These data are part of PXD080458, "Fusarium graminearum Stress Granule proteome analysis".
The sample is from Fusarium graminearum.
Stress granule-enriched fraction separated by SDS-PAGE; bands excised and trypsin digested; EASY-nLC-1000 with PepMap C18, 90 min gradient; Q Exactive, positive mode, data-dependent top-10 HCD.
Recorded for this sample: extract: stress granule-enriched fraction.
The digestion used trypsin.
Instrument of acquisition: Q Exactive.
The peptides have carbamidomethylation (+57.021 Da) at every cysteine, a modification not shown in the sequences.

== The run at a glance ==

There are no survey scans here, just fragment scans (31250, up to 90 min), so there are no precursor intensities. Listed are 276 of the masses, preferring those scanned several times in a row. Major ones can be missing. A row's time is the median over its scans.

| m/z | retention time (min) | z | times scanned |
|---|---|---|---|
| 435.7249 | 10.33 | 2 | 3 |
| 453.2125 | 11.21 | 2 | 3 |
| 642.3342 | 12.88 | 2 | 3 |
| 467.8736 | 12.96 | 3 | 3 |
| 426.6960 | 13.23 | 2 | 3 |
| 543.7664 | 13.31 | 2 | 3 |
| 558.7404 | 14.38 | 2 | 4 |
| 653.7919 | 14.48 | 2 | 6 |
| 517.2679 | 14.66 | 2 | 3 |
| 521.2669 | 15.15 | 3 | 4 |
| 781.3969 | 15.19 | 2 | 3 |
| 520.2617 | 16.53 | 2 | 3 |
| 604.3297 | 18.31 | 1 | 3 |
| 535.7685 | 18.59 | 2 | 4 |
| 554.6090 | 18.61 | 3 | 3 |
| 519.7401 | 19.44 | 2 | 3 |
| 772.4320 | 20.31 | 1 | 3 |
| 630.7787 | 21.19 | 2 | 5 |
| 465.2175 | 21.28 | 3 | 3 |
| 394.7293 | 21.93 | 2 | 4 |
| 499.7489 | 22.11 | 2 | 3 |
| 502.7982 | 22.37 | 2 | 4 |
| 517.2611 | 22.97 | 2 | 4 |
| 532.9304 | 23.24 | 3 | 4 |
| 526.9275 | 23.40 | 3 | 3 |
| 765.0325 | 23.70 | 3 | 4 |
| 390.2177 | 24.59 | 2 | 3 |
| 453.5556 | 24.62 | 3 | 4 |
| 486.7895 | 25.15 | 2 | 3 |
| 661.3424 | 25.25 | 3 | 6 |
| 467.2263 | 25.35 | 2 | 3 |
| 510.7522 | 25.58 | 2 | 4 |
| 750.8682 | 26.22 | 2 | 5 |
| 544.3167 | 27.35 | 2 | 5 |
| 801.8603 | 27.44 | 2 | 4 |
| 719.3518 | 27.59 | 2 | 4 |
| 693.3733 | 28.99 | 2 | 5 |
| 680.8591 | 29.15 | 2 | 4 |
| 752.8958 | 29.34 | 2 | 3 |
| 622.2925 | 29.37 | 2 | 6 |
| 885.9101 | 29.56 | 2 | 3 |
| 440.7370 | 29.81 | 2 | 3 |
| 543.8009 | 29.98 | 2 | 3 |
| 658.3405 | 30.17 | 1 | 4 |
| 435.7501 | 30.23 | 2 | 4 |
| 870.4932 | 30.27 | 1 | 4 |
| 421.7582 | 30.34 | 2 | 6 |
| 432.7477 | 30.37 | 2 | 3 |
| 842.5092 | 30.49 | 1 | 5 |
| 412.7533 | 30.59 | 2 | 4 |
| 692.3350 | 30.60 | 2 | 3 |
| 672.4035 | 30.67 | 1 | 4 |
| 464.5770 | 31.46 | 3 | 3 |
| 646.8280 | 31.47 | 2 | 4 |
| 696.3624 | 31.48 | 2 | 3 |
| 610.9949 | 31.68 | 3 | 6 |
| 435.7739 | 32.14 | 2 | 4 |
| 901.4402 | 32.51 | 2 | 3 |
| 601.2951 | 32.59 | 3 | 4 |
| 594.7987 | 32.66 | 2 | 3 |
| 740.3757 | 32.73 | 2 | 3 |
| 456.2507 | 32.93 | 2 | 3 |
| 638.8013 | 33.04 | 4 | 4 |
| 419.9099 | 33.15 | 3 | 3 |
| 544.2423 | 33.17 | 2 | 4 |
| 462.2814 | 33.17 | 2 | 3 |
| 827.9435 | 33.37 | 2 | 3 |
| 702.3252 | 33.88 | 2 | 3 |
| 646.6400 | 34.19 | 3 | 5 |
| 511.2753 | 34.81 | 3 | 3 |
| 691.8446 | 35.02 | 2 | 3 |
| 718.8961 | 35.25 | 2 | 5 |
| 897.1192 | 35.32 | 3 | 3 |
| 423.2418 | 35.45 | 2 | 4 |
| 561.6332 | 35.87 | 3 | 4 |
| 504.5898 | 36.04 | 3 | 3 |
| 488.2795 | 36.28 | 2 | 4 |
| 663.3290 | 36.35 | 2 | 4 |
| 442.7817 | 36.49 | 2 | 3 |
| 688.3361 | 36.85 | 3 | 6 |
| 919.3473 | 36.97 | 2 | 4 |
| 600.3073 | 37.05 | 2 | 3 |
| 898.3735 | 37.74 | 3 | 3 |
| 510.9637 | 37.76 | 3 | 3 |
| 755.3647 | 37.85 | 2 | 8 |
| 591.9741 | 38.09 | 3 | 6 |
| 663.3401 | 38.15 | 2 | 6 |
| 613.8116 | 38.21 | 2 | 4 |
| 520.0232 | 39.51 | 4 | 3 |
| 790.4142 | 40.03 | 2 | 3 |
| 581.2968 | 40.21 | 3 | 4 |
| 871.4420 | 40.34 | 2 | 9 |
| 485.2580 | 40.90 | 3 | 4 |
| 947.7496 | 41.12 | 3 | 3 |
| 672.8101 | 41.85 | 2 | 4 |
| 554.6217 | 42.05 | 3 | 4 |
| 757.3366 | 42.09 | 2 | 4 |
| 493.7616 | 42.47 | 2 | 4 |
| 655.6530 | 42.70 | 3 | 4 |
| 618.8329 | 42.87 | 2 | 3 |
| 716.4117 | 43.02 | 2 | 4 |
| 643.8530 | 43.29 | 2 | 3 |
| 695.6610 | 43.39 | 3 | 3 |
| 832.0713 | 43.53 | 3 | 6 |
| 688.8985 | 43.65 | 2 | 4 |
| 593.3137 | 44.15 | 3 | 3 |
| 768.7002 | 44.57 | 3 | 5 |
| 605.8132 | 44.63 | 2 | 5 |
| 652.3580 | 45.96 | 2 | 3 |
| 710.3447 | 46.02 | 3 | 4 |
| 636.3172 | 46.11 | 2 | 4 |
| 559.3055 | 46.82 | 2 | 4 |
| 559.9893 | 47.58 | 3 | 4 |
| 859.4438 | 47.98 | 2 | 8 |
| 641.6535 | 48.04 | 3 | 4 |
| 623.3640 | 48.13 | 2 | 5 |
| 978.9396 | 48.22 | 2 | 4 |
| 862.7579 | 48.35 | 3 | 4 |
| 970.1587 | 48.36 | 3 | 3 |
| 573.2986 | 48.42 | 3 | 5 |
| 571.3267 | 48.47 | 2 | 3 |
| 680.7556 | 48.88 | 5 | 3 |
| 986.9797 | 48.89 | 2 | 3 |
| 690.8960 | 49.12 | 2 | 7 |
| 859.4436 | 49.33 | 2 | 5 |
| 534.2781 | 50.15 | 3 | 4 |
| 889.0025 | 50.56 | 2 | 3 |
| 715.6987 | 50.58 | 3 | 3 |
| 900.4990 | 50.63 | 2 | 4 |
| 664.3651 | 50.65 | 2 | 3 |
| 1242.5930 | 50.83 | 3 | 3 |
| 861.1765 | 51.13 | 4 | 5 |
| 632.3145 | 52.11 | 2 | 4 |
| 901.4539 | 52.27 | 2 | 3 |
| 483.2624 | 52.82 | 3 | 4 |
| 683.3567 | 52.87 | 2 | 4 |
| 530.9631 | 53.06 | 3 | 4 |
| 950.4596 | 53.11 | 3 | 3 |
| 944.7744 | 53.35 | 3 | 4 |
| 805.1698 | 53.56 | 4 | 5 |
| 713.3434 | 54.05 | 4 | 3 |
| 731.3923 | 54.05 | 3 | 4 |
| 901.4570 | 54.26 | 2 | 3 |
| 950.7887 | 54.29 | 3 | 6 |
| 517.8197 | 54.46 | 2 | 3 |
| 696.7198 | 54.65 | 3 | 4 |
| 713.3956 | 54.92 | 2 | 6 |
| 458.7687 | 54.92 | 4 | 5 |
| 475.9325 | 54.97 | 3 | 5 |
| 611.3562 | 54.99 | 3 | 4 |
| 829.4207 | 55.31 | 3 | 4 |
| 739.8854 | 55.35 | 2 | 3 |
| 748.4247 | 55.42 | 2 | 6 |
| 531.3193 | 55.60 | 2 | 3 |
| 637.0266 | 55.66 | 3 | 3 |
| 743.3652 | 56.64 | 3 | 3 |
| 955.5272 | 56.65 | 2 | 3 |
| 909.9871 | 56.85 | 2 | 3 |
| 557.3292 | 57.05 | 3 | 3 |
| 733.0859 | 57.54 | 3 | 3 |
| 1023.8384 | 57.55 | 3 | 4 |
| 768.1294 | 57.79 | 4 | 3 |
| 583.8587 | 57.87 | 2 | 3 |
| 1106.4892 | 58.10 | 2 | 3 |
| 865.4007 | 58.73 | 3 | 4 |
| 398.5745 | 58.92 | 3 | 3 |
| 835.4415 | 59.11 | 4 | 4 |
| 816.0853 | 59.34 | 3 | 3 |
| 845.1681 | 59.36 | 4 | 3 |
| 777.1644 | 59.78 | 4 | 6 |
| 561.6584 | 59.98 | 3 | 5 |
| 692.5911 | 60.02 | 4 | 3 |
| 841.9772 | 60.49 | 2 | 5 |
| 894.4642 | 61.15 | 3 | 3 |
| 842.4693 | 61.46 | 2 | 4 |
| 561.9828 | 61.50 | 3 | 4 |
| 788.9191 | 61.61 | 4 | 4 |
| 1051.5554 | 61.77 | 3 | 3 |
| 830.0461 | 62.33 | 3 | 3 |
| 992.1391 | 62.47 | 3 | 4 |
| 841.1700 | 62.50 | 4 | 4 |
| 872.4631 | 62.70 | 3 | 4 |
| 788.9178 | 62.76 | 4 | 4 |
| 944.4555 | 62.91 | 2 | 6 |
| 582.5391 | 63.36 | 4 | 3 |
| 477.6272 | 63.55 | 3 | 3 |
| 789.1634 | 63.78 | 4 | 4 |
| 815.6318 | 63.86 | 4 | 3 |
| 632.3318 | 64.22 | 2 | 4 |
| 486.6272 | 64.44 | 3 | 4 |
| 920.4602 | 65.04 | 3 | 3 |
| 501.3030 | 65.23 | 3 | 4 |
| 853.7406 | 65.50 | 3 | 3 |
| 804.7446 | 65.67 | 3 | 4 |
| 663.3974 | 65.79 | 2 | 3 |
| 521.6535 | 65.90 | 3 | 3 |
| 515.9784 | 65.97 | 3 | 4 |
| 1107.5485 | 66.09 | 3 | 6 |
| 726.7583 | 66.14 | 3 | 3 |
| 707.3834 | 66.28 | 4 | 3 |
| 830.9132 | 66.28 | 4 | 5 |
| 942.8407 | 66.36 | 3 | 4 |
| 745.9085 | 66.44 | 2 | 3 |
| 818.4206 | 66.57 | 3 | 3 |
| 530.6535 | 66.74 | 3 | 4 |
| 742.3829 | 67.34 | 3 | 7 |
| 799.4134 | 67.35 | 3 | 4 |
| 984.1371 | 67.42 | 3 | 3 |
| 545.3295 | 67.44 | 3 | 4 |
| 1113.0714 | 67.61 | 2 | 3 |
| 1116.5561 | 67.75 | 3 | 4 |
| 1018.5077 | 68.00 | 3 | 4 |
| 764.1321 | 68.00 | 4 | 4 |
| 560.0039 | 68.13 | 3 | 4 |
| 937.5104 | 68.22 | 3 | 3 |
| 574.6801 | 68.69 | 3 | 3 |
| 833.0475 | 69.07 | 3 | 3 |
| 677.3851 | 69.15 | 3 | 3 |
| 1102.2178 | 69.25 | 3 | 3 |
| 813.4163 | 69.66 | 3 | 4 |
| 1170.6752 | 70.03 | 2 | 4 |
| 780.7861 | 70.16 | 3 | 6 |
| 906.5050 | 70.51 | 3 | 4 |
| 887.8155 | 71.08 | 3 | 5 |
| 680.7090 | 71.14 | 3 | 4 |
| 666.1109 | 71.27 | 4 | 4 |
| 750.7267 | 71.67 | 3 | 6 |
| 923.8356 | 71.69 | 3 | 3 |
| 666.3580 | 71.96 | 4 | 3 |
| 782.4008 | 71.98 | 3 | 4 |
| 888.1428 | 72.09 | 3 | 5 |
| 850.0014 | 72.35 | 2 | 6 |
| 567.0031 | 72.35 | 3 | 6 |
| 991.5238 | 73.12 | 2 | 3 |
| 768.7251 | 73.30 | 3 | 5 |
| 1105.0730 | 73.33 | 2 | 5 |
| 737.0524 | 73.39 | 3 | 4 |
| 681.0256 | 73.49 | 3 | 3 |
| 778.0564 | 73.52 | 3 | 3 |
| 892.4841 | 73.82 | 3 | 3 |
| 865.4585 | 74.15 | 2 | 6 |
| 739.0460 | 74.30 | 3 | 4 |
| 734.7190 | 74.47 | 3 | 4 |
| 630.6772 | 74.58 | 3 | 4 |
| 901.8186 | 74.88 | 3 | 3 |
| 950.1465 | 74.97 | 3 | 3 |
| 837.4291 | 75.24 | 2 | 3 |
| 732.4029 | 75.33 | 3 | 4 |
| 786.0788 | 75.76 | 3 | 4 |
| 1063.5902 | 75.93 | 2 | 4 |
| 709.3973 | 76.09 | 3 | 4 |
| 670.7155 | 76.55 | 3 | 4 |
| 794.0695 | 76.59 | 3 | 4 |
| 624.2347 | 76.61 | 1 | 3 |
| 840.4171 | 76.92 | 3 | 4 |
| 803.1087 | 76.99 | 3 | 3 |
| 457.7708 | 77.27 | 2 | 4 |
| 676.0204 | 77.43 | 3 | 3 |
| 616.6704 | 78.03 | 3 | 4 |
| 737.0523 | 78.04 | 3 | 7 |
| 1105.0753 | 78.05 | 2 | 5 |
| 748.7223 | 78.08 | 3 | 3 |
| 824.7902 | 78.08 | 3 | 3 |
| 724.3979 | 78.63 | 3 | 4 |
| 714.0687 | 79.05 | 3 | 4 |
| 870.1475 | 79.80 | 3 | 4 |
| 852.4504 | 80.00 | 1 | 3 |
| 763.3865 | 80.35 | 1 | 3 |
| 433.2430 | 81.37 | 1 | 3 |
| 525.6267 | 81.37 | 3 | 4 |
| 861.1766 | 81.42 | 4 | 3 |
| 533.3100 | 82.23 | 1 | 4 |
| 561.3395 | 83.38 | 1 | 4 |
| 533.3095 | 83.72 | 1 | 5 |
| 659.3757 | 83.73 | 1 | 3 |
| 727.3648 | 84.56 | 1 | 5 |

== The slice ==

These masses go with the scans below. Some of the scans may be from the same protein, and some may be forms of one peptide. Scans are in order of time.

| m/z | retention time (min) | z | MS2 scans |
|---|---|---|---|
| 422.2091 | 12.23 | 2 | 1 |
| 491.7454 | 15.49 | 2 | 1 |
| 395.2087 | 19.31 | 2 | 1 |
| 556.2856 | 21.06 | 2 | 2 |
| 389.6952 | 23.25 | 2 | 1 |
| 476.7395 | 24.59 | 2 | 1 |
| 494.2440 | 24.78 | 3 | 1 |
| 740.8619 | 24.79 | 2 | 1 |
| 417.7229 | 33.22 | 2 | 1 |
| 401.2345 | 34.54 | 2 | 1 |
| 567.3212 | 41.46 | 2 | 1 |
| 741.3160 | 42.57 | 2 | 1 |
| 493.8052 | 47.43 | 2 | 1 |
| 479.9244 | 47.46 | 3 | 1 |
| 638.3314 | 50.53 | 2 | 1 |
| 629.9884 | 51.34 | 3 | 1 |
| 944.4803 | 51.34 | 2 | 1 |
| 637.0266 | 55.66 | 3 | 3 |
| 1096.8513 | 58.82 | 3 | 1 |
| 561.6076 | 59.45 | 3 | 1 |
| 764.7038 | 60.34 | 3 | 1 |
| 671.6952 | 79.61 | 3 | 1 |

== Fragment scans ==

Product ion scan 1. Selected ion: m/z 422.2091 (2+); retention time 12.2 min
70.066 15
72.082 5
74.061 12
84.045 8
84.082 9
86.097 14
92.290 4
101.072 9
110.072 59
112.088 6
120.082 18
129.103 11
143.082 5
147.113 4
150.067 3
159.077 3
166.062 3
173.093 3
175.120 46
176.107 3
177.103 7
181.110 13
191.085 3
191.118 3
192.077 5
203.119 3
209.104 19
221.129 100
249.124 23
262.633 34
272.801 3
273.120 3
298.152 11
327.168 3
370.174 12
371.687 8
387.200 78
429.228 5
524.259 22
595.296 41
Assignments: 175.120 is y1; 387.200 is y3; 524.259 is y4; 262.633 is y4^2; 595.296 is y5; 298.152 is y5^2; 371.687 is y6^2; 249.124 is b2; 273.120 is y2-NH3; 370.174 is y3-NH3; 74.061 is a1; 221.129 is a2; 181.110 is int(AH-CO); 209.104 is int(AH); 70.066 is Imm-P; 110.072 is Imm-H; 112.088 is Imm-R-NH3; 120.082 is Imm-F
Peptide: TFAHPDR [0.99]
Source protein: Uncharacterized protein (FUG_LOCUS580666, A0A2H3GAS5, Gibberella zeae)

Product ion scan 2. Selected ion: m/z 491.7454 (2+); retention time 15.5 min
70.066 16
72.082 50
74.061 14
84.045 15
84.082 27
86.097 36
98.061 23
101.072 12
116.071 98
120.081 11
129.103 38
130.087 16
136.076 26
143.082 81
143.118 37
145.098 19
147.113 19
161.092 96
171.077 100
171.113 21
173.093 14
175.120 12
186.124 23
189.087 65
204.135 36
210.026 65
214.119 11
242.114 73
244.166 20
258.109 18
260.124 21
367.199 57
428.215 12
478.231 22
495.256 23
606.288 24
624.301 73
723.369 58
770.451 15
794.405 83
Assignments: 147.113 is y1; 204.135 is y2; 367.199 is y3; 495.256 is y4; 624.301 is y5; 723.369 is y6; 794.405 is y7; 189.087 is b2; 260.124 is b3; 129.103 is y1-H2O; 130.087 is y1-NH3; 186.124 is y2-H2O; 478.231 is y4-NH3; 606.288 is y5-H2O; 171.077 is b2-H2O; 242.114 is b3-H2O; 161.092 is a2; 143.118 is int(AV-CO); 145.098 is int(TA-CO); 171.113 is int(AV); 173.093 is int(TA); 258.109 is int(EQ); 428.215 is int(AVEQ); 72.082 is Imm-V; 74.061 is Imm-T; 84.045 is Imm-E-H2O; 84.082 is Imm-K-NH3; 101.072 is Imm-Q; 136.076 is Imm-Y
Peptide: STAVEQYGK [0.99]
Source protein: Uncharacterized protein (MDCFG202_LOCUS518625, A0A8H3Q6V1, Gibberella zeae)

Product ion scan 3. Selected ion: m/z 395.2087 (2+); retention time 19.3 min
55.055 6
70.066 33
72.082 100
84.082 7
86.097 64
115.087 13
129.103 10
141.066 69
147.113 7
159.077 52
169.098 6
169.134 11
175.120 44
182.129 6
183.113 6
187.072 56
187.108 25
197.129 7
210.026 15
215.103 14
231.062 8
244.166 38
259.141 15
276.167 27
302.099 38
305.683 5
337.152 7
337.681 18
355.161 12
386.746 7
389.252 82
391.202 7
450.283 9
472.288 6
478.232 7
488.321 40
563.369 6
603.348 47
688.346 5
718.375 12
Assignments: 175.120 is y1; 276.167 is y2; 389.252 is y3; 488.321 is y4; 603.348 is y5; 718.375 is y6; 187.072 is b2; 302.099 is b3; 259.141 is y2-NH3; 159.077 is a2; 187.108 is int(DV-CO); 215.103 is int(DV); 231.062 is int(DD); 72.082 is Imm-V; 86.097 is Imm-L/I
Peptide: ADDVLTR [0.99]
Source protein: Uncharacterized protein (FUG_LOCUS580666, A0A2H3GAS5, Gibberella zeae)

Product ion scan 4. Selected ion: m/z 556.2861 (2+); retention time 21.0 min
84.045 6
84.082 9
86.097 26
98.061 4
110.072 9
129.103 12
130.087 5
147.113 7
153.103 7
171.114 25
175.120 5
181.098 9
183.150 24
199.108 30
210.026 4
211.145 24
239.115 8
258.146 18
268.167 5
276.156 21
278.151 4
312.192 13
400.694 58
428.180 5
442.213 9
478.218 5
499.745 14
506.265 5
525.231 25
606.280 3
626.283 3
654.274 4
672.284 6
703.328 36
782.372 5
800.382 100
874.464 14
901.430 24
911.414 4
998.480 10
Assignments: 147.113 is y1; 276.156 is y2; 478.218 is y4; 606.280 is y5; 703.328 is y6; 800.382 is y7; 400.694 is y7^2; 901.430 is y8; 998.480 is y9; 499.745 is y9^2; 211.145 is b2; 312.192 is b3; 129.103 is y1-H2O; 130.087 is y1-NH3; 258.146 is y2-H2O; 782.372 is y7-H2O; 442.213 is y8-H2O^2; 183.150 is a2; 171.114 is int(PT-CO); 181.098 is int(PT-H2O); 199.108 is int(PT); 428.180 is int(PQSD); 525.231 is int(PPQSD); 654.274 is int(PPQSDE); 84.045 is Imm-E-H2O; 84.082 is Imm-K-NH3; 86.097 is Imm-L/I
Peptide: LPTPPQSDEK [0.99]
Source protein: Uncharacterized protein (FUG_LOCUS580666, A0A2H3GAS5, Gibberella zeae)

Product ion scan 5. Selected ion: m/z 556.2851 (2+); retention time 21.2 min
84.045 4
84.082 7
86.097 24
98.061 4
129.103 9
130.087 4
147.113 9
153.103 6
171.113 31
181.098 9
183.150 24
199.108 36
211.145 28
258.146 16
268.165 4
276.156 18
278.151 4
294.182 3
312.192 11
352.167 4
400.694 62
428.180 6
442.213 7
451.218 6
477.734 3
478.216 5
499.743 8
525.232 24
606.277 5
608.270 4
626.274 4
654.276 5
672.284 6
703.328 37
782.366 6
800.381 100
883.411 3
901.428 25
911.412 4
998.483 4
Same precursor as scan 4 and at about the same time. Shared peaks include that scan's y4, y5, y6, y7, y7^2, y8, y9 and y9^2.
Assignments: 147.113 is y1; 276.156 is y2; 478.216 is y4; 606.277 is y5; 703.328 is y6; 352.167 is y6^2; 800.381 is y7; 400.694 is y7^2; 901.428 is y8; 451.218 is y8^2; 998.483 is y9; 499.743 is y9^2; 211.145 is b2; 312.192 is b3; 129.103 is y1-H2O; 130.087 is y1-NH3; 258.146 is y2-H2O; 782.366 is y7-H2O; 883.411 is y8-H2O; 442.213 is y8-H2O^2; 294.182 is b3-H2O; 183.150 is a2; 171.113 is int(PT-CO); 181.098 is int(PT-H2O); 199.108 is int(PT); 428.180 is int(PQSD); 525.232 is int(PPQSD); 654.276 is int(PPQSDE); 84.045 is Imm-E-H2O; 84.082 is Imm-K-NH3; 86.097 is Imm-L/I
Peptide: LPTPPQSDEK [0.99]
Source protein: Uncharacterized protein (FUG_LOCUS580666, A0A2H3GAS5, Gibberella zeae)

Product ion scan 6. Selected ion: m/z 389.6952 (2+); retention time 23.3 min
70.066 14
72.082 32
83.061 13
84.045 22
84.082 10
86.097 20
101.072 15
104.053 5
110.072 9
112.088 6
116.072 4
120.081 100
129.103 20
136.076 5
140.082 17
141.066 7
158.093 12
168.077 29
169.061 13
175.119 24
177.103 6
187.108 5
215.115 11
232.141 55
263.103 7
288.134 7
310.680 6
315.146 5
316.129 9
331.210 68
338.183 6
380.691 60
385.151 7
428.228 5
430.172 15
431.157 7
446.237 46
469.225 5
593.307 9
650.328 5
Assignments: 175.119 is y1; 232.141 is y2; 331.210 is y3; 446.237 is y4; 593.307 is y5; 650.328 is y6; 215.115 is y2-NH3; 428.228 is y4-H2O; 168.077 is b2-H2O; 169.061 is b2-NH3; 315.146 is b3-H2O; 316.129 is b3-NH3; 430.172 is b4-H2O; 431.157 is b4-NH3; 101.072 is a1; 158.093 is a2; 380.691 is p-H2O^2; 263.103 is int(FD); 72.082 is Imm-V; 84.045 is Imm-Q-NH3; 112.088 is Imm-R-NH3; 120.081 is Imm-F
Peptide: QGFDVGR [0.99]
Source protein: Uncharacterized protein (FUG_LOCUS580666, A0A2H3GAS5, Gibberella zeae)

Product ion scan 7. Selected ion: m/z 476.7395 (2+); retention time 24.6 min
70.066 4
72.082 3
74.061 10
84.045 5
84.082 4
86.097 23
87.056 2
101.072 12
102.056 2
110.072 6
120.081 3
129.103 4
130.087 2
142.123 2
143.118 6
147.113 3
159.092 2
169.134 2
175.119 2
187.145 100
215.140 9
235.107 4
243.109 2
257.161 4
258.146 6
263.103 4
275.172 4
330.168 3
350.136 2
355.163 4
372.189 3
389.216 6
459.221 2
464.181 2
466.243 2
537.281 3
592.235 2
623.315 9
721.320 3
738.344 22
Assignments: 147.113 is y1; 275.172 is y2; 389.216 is y3; 623.315 is y5; 738.344 is y6; 215.140 is b2; 330.168 is b3; 129.103 is y1-H2O; 130.087 is y1-NH3; 257.161 is y2-H2O; 258.146 is y2-NH3; 372.189 is y3-NH3; 721.320 is y6-NH3; 459.221 is b4-H2O; 74.061 is a1; 187.145 is a2; 235.107 is int(FS); 243.109 is int(NQ); 263.103 is int(DF); 350.136 is int(DFS); 464.181 is int(DFSN); 84.045 is Imm-Q-NH3; 84.082 is Imm-K-NH3; 86.097 is Imm-L/I; 87.056 is Imm-N; 101.072 is Imm-Q; 120.081 is Imm-F
Peptide: TLDFSNQK [0.99]
Source protein: Methyltransferase (FUG_LOCUS145335, A0A4E9D7L3, Gibberella zeae)

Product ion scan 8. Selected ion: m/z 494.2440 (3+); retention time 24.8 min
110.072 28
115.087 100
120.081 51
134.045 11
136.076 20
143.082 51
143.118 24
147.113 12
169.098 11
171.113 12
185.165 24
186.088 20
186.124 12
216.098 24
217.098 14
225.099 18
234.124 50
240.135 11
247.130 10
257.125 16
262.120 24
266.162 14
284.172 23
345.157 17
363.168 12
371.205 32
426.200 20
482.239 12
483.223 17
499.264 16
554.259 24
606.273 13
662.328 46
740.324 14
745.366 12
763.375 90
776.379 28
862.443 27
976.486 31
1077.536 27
Assignments: 147.113 is y1; 284.172 is y2; 371.205 is y3; 499.264 is y4; 662.328 is y5; 763.375 is y6; 862.443 is y7; 976.486 is y8; 1077.536 is y9; 143.082 is b2; 257.125 is b3; 266.162 is y2-H2O; 482.239 is y4-NH3; 745.366 is y6-H2O; 115.087 is a2; 186.088 is int(AN); 216.098 is int(TN); 225.099 is int(SH); 234.124 is int(NF-CO); 262.120 is int(NF); 345.157 is int(NFT-H2O); 363.168 is int(NFT); 110.072 is Imm-H; 120.081 is Imm-F; 136.076 is Imm-Y
Peptide: AANFTNVTYQSHK [0.99]
Source protein: Methyltransferase (FUG_LOCUS145335, A0A4E9D7L3, Gibberella zeae)

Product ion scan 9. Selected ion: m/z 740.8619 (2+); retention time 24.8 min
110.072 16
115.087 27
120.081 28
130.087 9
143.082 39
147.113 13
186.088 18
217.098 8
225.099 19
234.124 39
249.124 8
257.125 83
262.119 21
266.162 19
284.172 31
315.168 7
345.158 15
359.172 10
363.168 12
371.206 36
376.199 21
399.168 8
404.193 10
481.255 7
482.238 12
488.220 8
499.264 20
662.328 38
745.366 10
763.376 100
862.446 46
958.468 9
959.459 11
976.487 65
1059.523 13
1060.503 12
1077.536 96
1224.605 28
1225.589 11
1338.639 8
Same neutral mass as scan 8, at another charge and at about the same time. The peaks in common include scan 8's y2, y3, y4, y5, y6, y7, y8 and y9.
Assignments: 147.113 is y1; 284.172 is y2; 371.206 is y3; 499.264 is y4; 662.328 is y5; 763.376 is y6; 862.446 is y7; 976.487 is y8; 1077.536 is y9; 1224.605 is y10; 1338.639 is y11; 143.082 is b2; 257.125 is b3; 404.193 is b4; 130.087 is y1-NH3; 266.162 is y2-H2O; 481.255 is y4-H2O; 482.238 is y4-NH3; 745.366 is y6-H2O; 958.468 is y8-H2O; 959.459 is y8-NH3; 1059.523 is y9-H2O; 1060.503 is y9-NH3; 488.220 is b5-NH3; 115.087 is a2; 376.199 is a4; 186.088 is int(AN); 225.099 is int(SH); 234.124 is int(NF-CO); 249.124 is int(FT); 262.119 is int(NF); 315.168 is int(TNV); 345.158 is int(NFT-H2O); 363.168 is int(NFT); 110.072 is Imm-H; 120.081 is Imm-F
Peptide: AANFTNVTYQSHK [0.99]
Source protein: Methyltransferase (FUG_LOCUS145335, A0A4E9D7L3, Gibberella zeae)

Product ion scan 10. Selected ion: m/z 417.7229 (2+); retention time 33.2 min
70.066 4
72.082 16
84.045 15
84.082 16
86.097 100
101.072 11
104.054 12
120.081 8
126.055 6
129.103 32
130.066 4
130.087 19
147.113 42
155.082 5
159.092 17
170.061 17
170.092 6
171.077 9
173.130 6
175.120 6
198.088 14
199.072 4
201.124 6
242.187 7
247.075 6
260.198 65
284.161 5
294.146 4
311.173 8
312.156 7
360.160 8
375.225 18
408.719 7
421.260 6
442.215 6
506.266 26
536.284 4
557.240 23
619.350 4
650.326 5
Assignments: 147.113 is y1; 260.198 is y2; 375.225 is y3; 506.266 is y4; 619.350 is y5; 129.103 is y1-H2O; 130.087 is y1-NH3; 242.187 is y2-H2O; 198.088 is b2-H2O; 199.072 is b2-NH3; 311.173 is b3-H2O; 312.156 is b3-NH3; 442.215 is b4-H2O; 557.240 is b5-H2O; 101.072 is a1; 408.719 is p-H2O^2; 173.130 is int(SI-CO); 201.124 is int(SI); 247.075 is int(MD); 360.160 is int(IMD); 84.045 is Imm-Q-NH3; 84.082 is Imm-K-NH3; 86.097 is Imm-L/I; 104.054 is Imm-M
Peptide: QSIMDLK [0.99]
Source protein: Methyltransferase (FUG_LOCUS145335, A0A4E9D7L3, Gibberella zeae)

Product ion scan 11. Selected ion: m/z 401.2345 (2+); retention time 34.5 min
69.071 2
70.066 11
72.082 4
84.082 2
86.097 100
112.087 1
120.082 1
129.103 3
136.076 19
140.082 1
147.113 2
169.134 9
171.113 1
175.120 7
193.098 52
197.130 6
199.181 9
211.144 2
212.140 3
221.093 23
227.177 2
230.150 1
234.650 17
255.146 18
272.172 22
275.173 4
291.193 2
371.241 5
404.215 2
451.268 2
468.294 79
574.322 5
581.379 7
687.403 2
Assignments: 175.120 is y1; 272.172 is y2; 371.241 is y3; 468.294 is y4; 234.650 is y4^2; 581.379 is y5; 291.193 is y5^2; 221.093 is b2; 255.146 is y2-NH3; 451.268 is y4-NH3; 193.098 is a2; 169.134 is int(PV-CO); 197.130 is int(PV); 211.144 is int(LP); 70.066 is Imm-P; 72.082 is Imm-V; 86.097 is Imm-L/I; 112.087 is Imm-R-NH3; 136.076 is Imm-Y
Peptide: GYLPVPR [0.99]
Source protein: Uncharacterized protein (FUG_LOCUS580666, A0A2H3GAS5, Gibberella zeae)
Another precursor seems to contribute: ILGLEGAK, 2+, precursor 400.75. Ions: 147.113 is y1; 227.177 is b2; 275.173 is y3; 404.215 is y4; 574.322 is y6; 687.403 is y7

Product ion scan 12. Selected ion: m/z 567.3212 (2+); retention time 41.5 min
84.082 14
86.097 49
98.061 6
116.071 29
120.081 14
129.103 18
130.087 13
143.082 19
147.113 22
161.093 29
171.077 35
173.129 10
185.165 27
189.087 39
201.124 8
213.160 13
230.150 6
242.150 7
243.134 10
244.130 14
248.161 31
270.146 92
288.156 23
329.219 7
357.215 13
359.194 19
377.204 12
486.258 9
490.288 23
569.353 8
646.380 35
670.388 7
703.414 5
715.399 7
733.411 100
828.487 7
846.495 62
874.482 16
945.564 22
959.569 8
Assignments: 147.113 is y1; 248.161 is y2; 377.204 is y3; 490.288 is y4; 646.380 is y6; 733.411 is y7; 846.495 is y8; 945.564 is y9; 189.087 is b2; 288.156 is b3; 129.103 is y1-H2O; 130.087 is y1-NH3; 230.150 is y2-H2O; 359.194 is y3-H2O; 715.399 is y7-H2O; 828.487 is y8-H2O; 171.077 is b2-H2O; 270.146 is b3-H2O; 161.093 is a2; 173.129 is int(TV-CO); 185.165 is int(VL-CO); 201.124 is int(TV); 213.160 is int(VL); 243.134 is int(LE); 244.130 is int(SGV); 357.215 is int(VLSG); 84.082 is Imm-K-NH3; 86.097 is Imm-L/I
Peptide: STVLSGVLETK [0.90]
Source protein: Uncharacterized protein (FUG_LOCUS580666, A0A2H3GAS5, Gibberella zeae)

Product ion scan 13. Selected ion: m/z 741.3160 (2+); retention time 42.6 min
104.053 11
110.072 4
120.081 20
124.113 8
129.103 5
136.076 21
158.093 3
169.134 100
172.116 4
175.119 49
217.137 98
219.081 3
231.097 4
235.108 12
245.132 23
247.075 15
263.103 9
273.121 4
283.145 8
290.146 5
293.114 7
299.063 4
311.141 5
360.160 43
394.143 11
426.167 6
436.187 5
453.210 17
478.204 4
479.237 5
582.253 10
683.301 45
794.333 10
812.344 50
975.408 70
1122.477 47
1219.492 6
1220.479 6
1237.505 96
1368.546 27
Assignments: 175.119 is y1; 290.146 is y2; 453.210 is y3; 582.253 is y4; 683.301 is y5; 812.344 is y6; 975.408 is y7; 1122.477 is y8; 1237.505 is y9; 1368.546 is y10; 245.132 is b2; 360.160 is b3; 158.093 is y1-NH3; 273.121 is y2-NH3; 436.187 is y3-NH3; 794.333 is y6-H2O; 1219.492 is y9-H2O; 1220.479 is y9-NH3; 217.137 is a2; 219.081 is int(MD-CO); 231.097 is int(ET); 235.108 is int(DF-CO); 247.075 is int(MD); 263.103 is int(DF); 283.145 is int(FY-CO); 293.114 is int(YE); 311.141 is int(FY); 394.143 is int(MDF); 426.167 is int(DFY); 104.053 is Imm-M; 120.081 is Imm-F; 136.076 is Imm-Y
Peptide: IMDFYETEYDR [0.99]
Source protein: Uncharacterized protein (FUG_LOCUS580666, A0A2H3GAS5, Gibberella zeae)

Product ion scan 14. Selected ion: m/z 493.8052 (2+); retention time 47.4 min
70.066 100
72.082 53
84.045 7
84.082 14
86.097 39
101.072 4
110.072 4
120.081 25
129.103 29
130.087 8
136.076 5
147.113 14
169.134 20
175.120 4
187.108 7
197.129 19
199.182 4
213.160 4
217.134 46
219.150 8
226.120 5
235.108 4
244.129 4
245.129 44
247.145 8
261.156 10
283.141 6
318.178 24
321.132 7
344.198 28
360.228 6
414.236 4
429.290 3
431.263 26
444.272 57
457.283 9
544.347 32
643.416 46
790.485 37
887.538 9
Assignments: 147.113 is y1; 261.156 is y2; 318.178 is y3; 431.263 is y4; 544.347 is y5; 643.416 is y6; 790.485 is y7; 887.538 is y8; 444.272 is y8^2; 197.129 is b2; 344.198 is b3; 129.103 is y1-H2O; 130.087 is y1-NH3; 244.129 is y2-NH3; 414.236 is y4-NH3; 169.134 is a2; 213.160 is int(VI); 217.134 is int(PF-CO); 219.150 is int(FV-CO); 245.129 is int(PF); 247.145 is int(FV); 360.228 is int(FVI); 457.283 is int(PFVI); 70.066 is Imm-P; 72.082 is Imm-V; 84.082 is Imm-K-NH3; 86.097 is Imm-L/I; 120.081 is Imm-F
Peptide: VPFVILGNK [0.99]
Source protein: Small COPII coat GTPase SAR1 (FG06646.1, I1RRC8, Gibberella zeae)

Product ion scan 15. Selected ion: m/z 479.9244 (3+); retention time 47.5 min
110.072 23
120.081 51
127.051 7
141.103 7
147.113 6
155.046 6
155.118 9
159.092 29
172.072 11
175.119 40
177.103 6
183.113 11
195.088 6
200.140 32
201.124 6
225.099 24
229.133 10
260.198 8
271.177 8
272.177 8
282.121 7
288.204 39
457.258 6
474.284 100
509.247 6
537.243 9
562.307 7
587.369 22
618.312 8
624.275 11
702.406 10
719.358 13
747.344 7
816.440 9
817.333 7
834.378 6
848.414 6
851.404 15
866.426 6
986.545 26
Assignments: 175.119 is y1; 288.204 is y2; 474.284 is y3; 587.369 is y4; 816.440 is y6; 986.545 is y8; 562.307 is y9^2; 509.247 is b5; 851.404 is b8; 271.177 is y2-NH3; 457.258 is y3-NH3; 229.133 is y3-NH3^2; 834.378 is b8-NH3; 200.140 is a2; 183.113 is int(LS-H2O); 195.088 is int(HG); 201.124 is int(LS); 225.099 is int(SH); 282.121 is int(SHG); 110.072 is Imm-H; 159.092 is Imm-W
Peptide: NLSHGLNDLWLR [0.99]
Source protein: Uncharacterized protein (FUG_LOCUS580666, A0A2H3GAS5, Gibberella zeae)

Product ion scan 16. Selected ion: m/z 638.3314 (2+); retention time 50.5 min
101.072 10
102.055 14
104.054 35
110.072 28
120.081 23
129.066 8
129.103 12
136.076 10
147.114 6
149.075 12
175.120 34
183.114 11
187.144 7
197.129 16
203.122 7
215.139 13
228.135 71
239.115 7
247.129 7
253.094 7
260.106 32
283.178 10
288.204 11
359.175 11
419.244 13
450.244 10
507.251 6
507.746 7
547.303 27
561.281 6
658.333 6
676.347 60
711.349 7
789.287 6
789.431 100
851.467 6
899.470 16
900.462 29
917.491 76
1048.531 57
Assignments: 175.120 is y1; 288.204 is y2; 419.244 is y3; 547.303 is y4; 676.347 is y5; 789.431 is y6; 917.491 is y7; 1048.531 is y8; 129.066 is b2; 228.135 is b3; 359.175 is b4; 658.333 is y5-H2O; 900.462 is y7-NH3; 450.244 is y7-H2O^2; 711.349 is b7-H2O; 101.072 is a2; 260.106 is int(MQ); 102.055 is Imm-E; 104.054 is Imm-M
Peptide: AGVMQLEQMIR [0.99]
Source protein: Uncharacterized protein (MDCFG202_LOCUS518625, A0A8H3Q6V1, Gibberella zeae)

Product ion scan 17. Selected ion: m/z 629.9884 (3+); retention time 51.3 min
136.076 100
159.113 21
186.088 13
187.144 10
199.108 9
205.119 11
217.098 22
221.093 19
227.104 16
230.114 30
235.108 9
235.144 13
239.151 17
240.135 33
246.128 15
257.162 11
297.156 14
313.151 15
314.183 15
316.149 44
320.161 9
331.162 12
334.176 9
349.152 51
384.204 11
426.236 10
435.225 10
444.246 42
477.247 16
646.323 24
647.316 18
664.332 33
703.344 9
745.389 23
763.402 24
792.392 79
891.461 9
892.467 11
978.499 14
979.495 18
Assignments: 316.149 is y3; 792.392 is y7; 891.461 is y8; 978.499 is y9; 230.114 is b2; 331.162 is b3; 444.246 is b4; 664.332 is b6; 763.402 is b7; 313.151 is b3-H2O; 426.236 is b4-H2O; 646.323 is b6-H2O; 745.389 is b7-H2O; 892.467 is b8-H2O; 979.495 is b9-H2O; 186.088 is int(GQ); 199.108 is int(PE-CO); 217.098 is int(FS-H2O); 221.093 is int(GY); 227.104 is int(PE); 235.108 is int(FS); 257.162 is int(QK); 314.183 is int(GQK); 320.161 is int(GYV); 334.176 is int(LGY); 349.152 is int(YGQ); 435.225 is int(TLGY); 477.247 is int(YGQK); 136.076 is Imm-Y
Peptide: TQTLGYVFSVYGQKPEA [0.99]
Source protein: Methyltransferase (FUG_LOCUS145335, A0A4E9D7L3, Gibberella zeae)

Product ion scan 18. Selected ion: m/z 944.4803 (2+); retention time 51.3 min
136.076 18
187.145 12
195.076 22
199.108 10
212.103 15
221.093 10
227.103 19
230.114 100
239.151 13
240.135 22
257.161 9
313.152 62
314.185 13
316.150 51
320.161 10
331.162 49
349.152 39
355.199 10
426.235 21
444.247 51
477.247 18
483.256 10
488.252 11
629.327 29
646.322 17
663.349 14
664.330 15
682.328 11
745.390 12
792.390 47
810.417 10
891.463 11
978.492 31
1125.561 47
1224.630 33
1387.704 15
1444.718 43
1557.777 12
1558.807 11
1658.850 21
Same neutral mass as scan 17, in a different charge state and at about the same time. Recurring here: that scan's b2, b3, b4, b6, y3, y7, y8 and y9.
Assignments: 316.150 is y3; 629.327 is y6; 792.390 is y7; 891.463 is y8; 978.492 is y9; 1125.561 is y10; 1224.630 is y11; 1387.704 is y12; 1658.850 is y15; 230.114 is b2; 331.162 is b3; 444.247 is b4; 664.330 is b6; 1444.718 is b13; 212.103 is b2-H2O; 313.152 is b3-H2O; 426.235 is b4-H2O; 483.256 is b5-H2O; 646.322 is b6-H2O; 745.390 is b7-H2O; 199.108 is int(PE-CO); 221.093 is int(GY); 227.103 is int(PE); 257.161 is int(QK); 314.185 is int(GQK); 320.161 is int(GYV); 349.152 is int(YGQ); 355.199 is int(KPE); 477.247 is int(YGQK); 136.076 is Imm-Y
Peptide: TQTLGYVFSVYGQKPEA [0.99]
Source protein: Methyltransferase (FUG_LOCUS145335, A0A4E9D7L3, Gibberella zeae)

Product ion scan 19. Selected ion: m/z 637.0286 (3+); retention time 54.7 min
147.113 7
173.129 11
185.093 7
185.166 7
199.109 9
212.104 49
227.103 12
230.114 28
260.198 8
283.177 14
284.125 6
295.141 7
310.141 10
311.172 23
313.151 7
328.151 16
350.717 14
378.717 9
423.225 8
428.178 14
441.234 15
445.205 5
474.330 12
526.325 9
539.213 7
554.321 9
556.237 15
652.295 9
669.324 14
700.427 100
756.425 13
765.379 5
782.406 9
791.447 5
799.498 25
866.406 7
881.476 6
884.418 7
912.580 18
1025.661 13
Assignments: none
Peptide: unassigned

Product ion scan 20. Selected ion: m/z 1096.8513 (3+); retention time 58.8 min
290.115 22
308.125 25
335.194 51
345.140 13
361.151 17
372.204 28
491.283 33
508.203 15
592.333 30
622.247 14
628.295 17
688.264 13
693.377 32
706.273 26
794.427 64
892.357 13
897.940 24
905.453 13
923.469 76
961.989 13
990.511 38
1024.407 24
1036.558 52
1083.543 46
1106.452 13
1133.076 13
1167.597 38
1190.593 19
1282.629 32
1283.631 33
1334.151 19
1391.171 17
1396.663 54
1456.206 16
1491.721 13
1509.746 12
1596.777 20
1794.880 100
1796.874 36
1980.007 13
Assignments: 335.194 is y3; 491.283 is y5; 592.333 is y6; 693.377 is y7; 794.427 is y8; 923.469 is y9; 1036.558 is y10; 1167.597 is y11; 1282.629 is y12; 1396.663 is y13; 1509.746 is y14; 1596.777 is y15; 1794.880 is y17; 897.940 is y17^2; 961.989 is y18^2; 1980.007 is y19; 990.511 is y19^2; 1083.543 is y20^2; 1133.076 is y21^2; 1190.593 is y22^2; 1283.631 is y23^2; 1334.151 is y24^2; 1391.171 is y25^2; 308.125 is b3; 508.203 is b5; 622.247 is b6; 1024.407 is b9; 905.453 is y9-H2O; 1491.721 is y14-H2O; 290.115 is b3-H2O; 361.151 is b4-H2O; 706.273 is b7-NH3; 892.357 is b8-NH3; 1106.452 is b10-NH3; 345.140 is int(ENT); 372.204 is int(WGK); 628.295 is int(PTSIND)
Peptide: YGSAENTWDVWGKPTSINDMLETTTGVSTK [0.99]
Source protein: Uncharacterized protein (FUG_LOCUS580666, A0A2H3GAS5, Gibberella zeae)

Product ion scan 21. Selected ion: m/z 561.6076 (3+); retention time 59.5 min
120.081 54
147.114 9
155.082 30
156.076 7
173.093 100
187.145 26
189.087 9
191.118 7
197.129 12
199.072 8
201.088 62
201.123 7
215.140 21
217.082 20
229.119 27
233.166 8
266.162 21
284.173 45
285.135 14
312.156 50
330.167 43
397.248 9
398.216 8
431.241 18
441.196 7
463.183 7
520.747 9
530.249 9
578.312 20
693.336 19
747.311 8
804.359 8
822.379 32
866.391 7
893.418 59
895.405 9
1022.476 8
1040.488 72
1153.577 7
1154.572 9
Assignments: 147.114 is y1; 284.173 is y2; 431.241 is y3; 578.312 is y4; 693.336 is y5; 822.379 is y6; 893.418 is y7; 1040.488 is y8; 520.747 is y8^2; 1153.577 is y9; 201.088 is b2; 530.249 is b5; 266.162 is y2-H2O; 1022.476 is y8-H2O; 173.093 is a2; 187.145 is int(TI-CO); 189.087 is int(DT-CO); 197.129 is int(TI-H2O); 199.072 is int(DT-H2O); 201.123 is int(ID-CO); 215.140 is int(TI); 217.082 is int(DT); 229.119 is int(ID); 285.135 is int(FH); 312.156 is int(IDT-H2O); 330.167 is int(IDT); 463.183 is int(FAED); 120.081 is Imm-F; 1154.572 is y9 13C
Peptide: AEIDTIFAEDFFHK [0.99]
Source protein: Uncharacterized protein (FUG_LOCUS580666, A0A2H3GAS5, Gibberella zeae)

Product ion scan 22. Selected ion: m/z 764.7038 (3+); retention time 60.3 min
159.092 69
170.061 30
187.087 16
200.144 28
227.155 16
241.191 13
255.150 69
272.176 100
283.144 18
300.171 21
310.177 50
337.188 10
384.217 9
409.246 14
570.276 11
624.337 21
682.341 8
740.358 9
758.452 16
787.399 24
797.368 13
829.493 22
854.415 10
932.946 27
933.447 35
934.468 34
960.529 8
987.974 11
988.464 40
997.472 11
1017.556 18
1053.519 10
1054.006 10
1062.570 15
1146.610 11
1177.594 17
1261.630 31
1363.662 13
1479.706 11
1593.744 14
Assignments: 310.177 is y2; 409.246 is y3; 624.337 is y5; 787.399 is y6; 934.468 is y7; 1062.570 is y8; 1177.594 is y9; 1363.662 is y10; 682.341 is y10^2; 1593.744 is y12; 797.368 is y12^2; 932.946 is y15^2; 1053.519 is y17^2; 300.171 is b2; 987.974 is y16-H2O^2; 988.464 is y16-NH3^2; 272.176 is a2; 159.092 is Imm-W; 933.447 is y15^2 13C
Peptide: WLQGTIDDWDKFYSQVYK [0.99]
Source protein: Methyltransferase (FUG_LOCUS145335, A0A4E9D7L3, Gibberella zeae)

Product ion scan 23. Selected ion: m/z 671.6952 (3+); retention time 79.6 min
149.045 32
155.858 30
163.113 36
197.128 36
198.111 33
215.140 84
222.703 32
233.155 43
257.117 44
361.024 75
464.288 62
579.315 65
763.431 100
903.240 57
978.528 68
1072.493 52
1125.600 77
Assignments: 464.288 is y4; 579.315 is y5; 763.431 is y7; 978.528 is y9; 1125.600 is y10; 215.140 is a2
Peptide: ELGTFVGLAFSQALDGFIK [0.90]
Source protein: Methyltransferase (FUG_LOCUS145335, A0A4E9D7L3, Gibberella zeae)

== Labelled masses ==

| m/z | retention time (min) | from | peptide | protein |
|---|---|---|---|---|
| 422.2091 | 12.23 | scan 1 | TFAHPDR | Uncharacterized protein (A0A2H3GAS5) |
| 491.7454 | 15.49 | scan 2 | STAVEQYGK | Uncharacterized protein (A0A8H3Q6V1) |
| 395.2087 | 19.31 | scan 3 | ADDVLTR | Uncharacterized protein (A0A2H3GAS5) |
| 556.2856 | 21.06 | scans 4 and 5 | LPTPPQSDEK | Uncharacterized protein (A0A2H3GAS5) |
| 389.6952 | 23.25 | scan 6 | QGFDVGR | Uncharacterized protein (A0A2H3GAS5) |
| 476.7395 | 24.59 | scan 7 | TLDFSNQK | Methyltransferase (A0A4E9D7L3) |
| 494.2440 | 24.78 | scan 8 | AANFTNVTYQSHK | Methyltransferase (A0A4E9D7L3) |
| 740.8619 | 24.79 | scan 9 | AANFTNVTYQSHK | Methyltransferase (A0A4E9D7L3) |
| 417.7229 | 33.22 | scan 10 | QSIMDLK | Methyltransferase (A0A4E9D7L3) |
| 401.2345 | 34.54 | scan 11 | GYLPVPR | Uncharacterized protein (A0A2H3GAS5) |
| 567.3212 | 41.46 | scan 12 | STVLSGVLETK | Uncharacterized protein (A0A2H3GAS5) |
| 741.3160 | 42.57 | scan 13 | IMDFYETEYDR | Uncharacterized protein (A0A2H3GAS5) |
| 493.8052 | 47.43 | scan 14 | VPFVILGNK | Small COPII coat GTPase SAR1 (I1RRC8) |
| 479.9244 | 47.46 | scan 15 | NLSHGLNDLWLR | Uncharacterized protein (A0A2H3GAS5) |
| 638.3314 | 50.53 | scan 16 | AGVMQLEQMIR | Uncharacterized protein (A0A8H3Q6V1) |
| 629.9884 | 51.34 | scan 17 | TQTLGYVFSVYGQKPEA | Methyltransferase (A0A4E9D7L3) |
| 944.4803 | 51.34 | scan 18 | TQTLGYVFSVYGQKPEA | Methyltransferase (A0A4E9D7L3) |
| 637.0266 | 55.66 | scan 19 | unknown | - |
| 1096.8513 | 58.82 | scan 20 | YGSAENTWDVWGKPTSINDMLETTTGVSTK | Uncharacterized protein (A0A2H3GAS5) |
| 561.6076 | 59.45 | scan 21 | AEIDTIFAEDFFHK | Uncharacterized protein (A0A2H3GAS5) |
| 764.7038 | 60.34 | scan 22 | WLQGTIDDWDKFYSQVYK | Methyltransferase (A0A4E9D7L3) |
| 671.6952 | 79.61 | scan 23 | ELGTFVGLAFSQALDGFIK | Methyltransferase (A0A4E9D7L3) |

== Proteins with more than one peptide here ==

- Scans 1, 3, 4, 5, 6, 11, 12, 13, 15, 20 and 21: 10 peptides of Uncharacterized protein (FUG_LOCUS580666, A0A2H3GAS5, Gibberella zeae). These scans cover residues 44-53, 60-66, 114-125, 154-178 and 223-284 of its 302 residues.
- Scans 2 and 16: 2 peptides of Uncharacterized protein (MDCFG202_LOCUS518625, A0A8H3Q6V1, Gibberella zeae). These scans cover residues 223-231 and 245-255 of its 261 residues.
- Scans 7, 8, 9, 10, 17, 18, 22 and 23: 6 peptides of Methyltransferase (FUG_LOCUS145335, A0A4E9D7L3, Gibberella zeae). These scans cover residues 181-198, 264-271, 278-290, 304-322 and 345-368 of its 368 residues.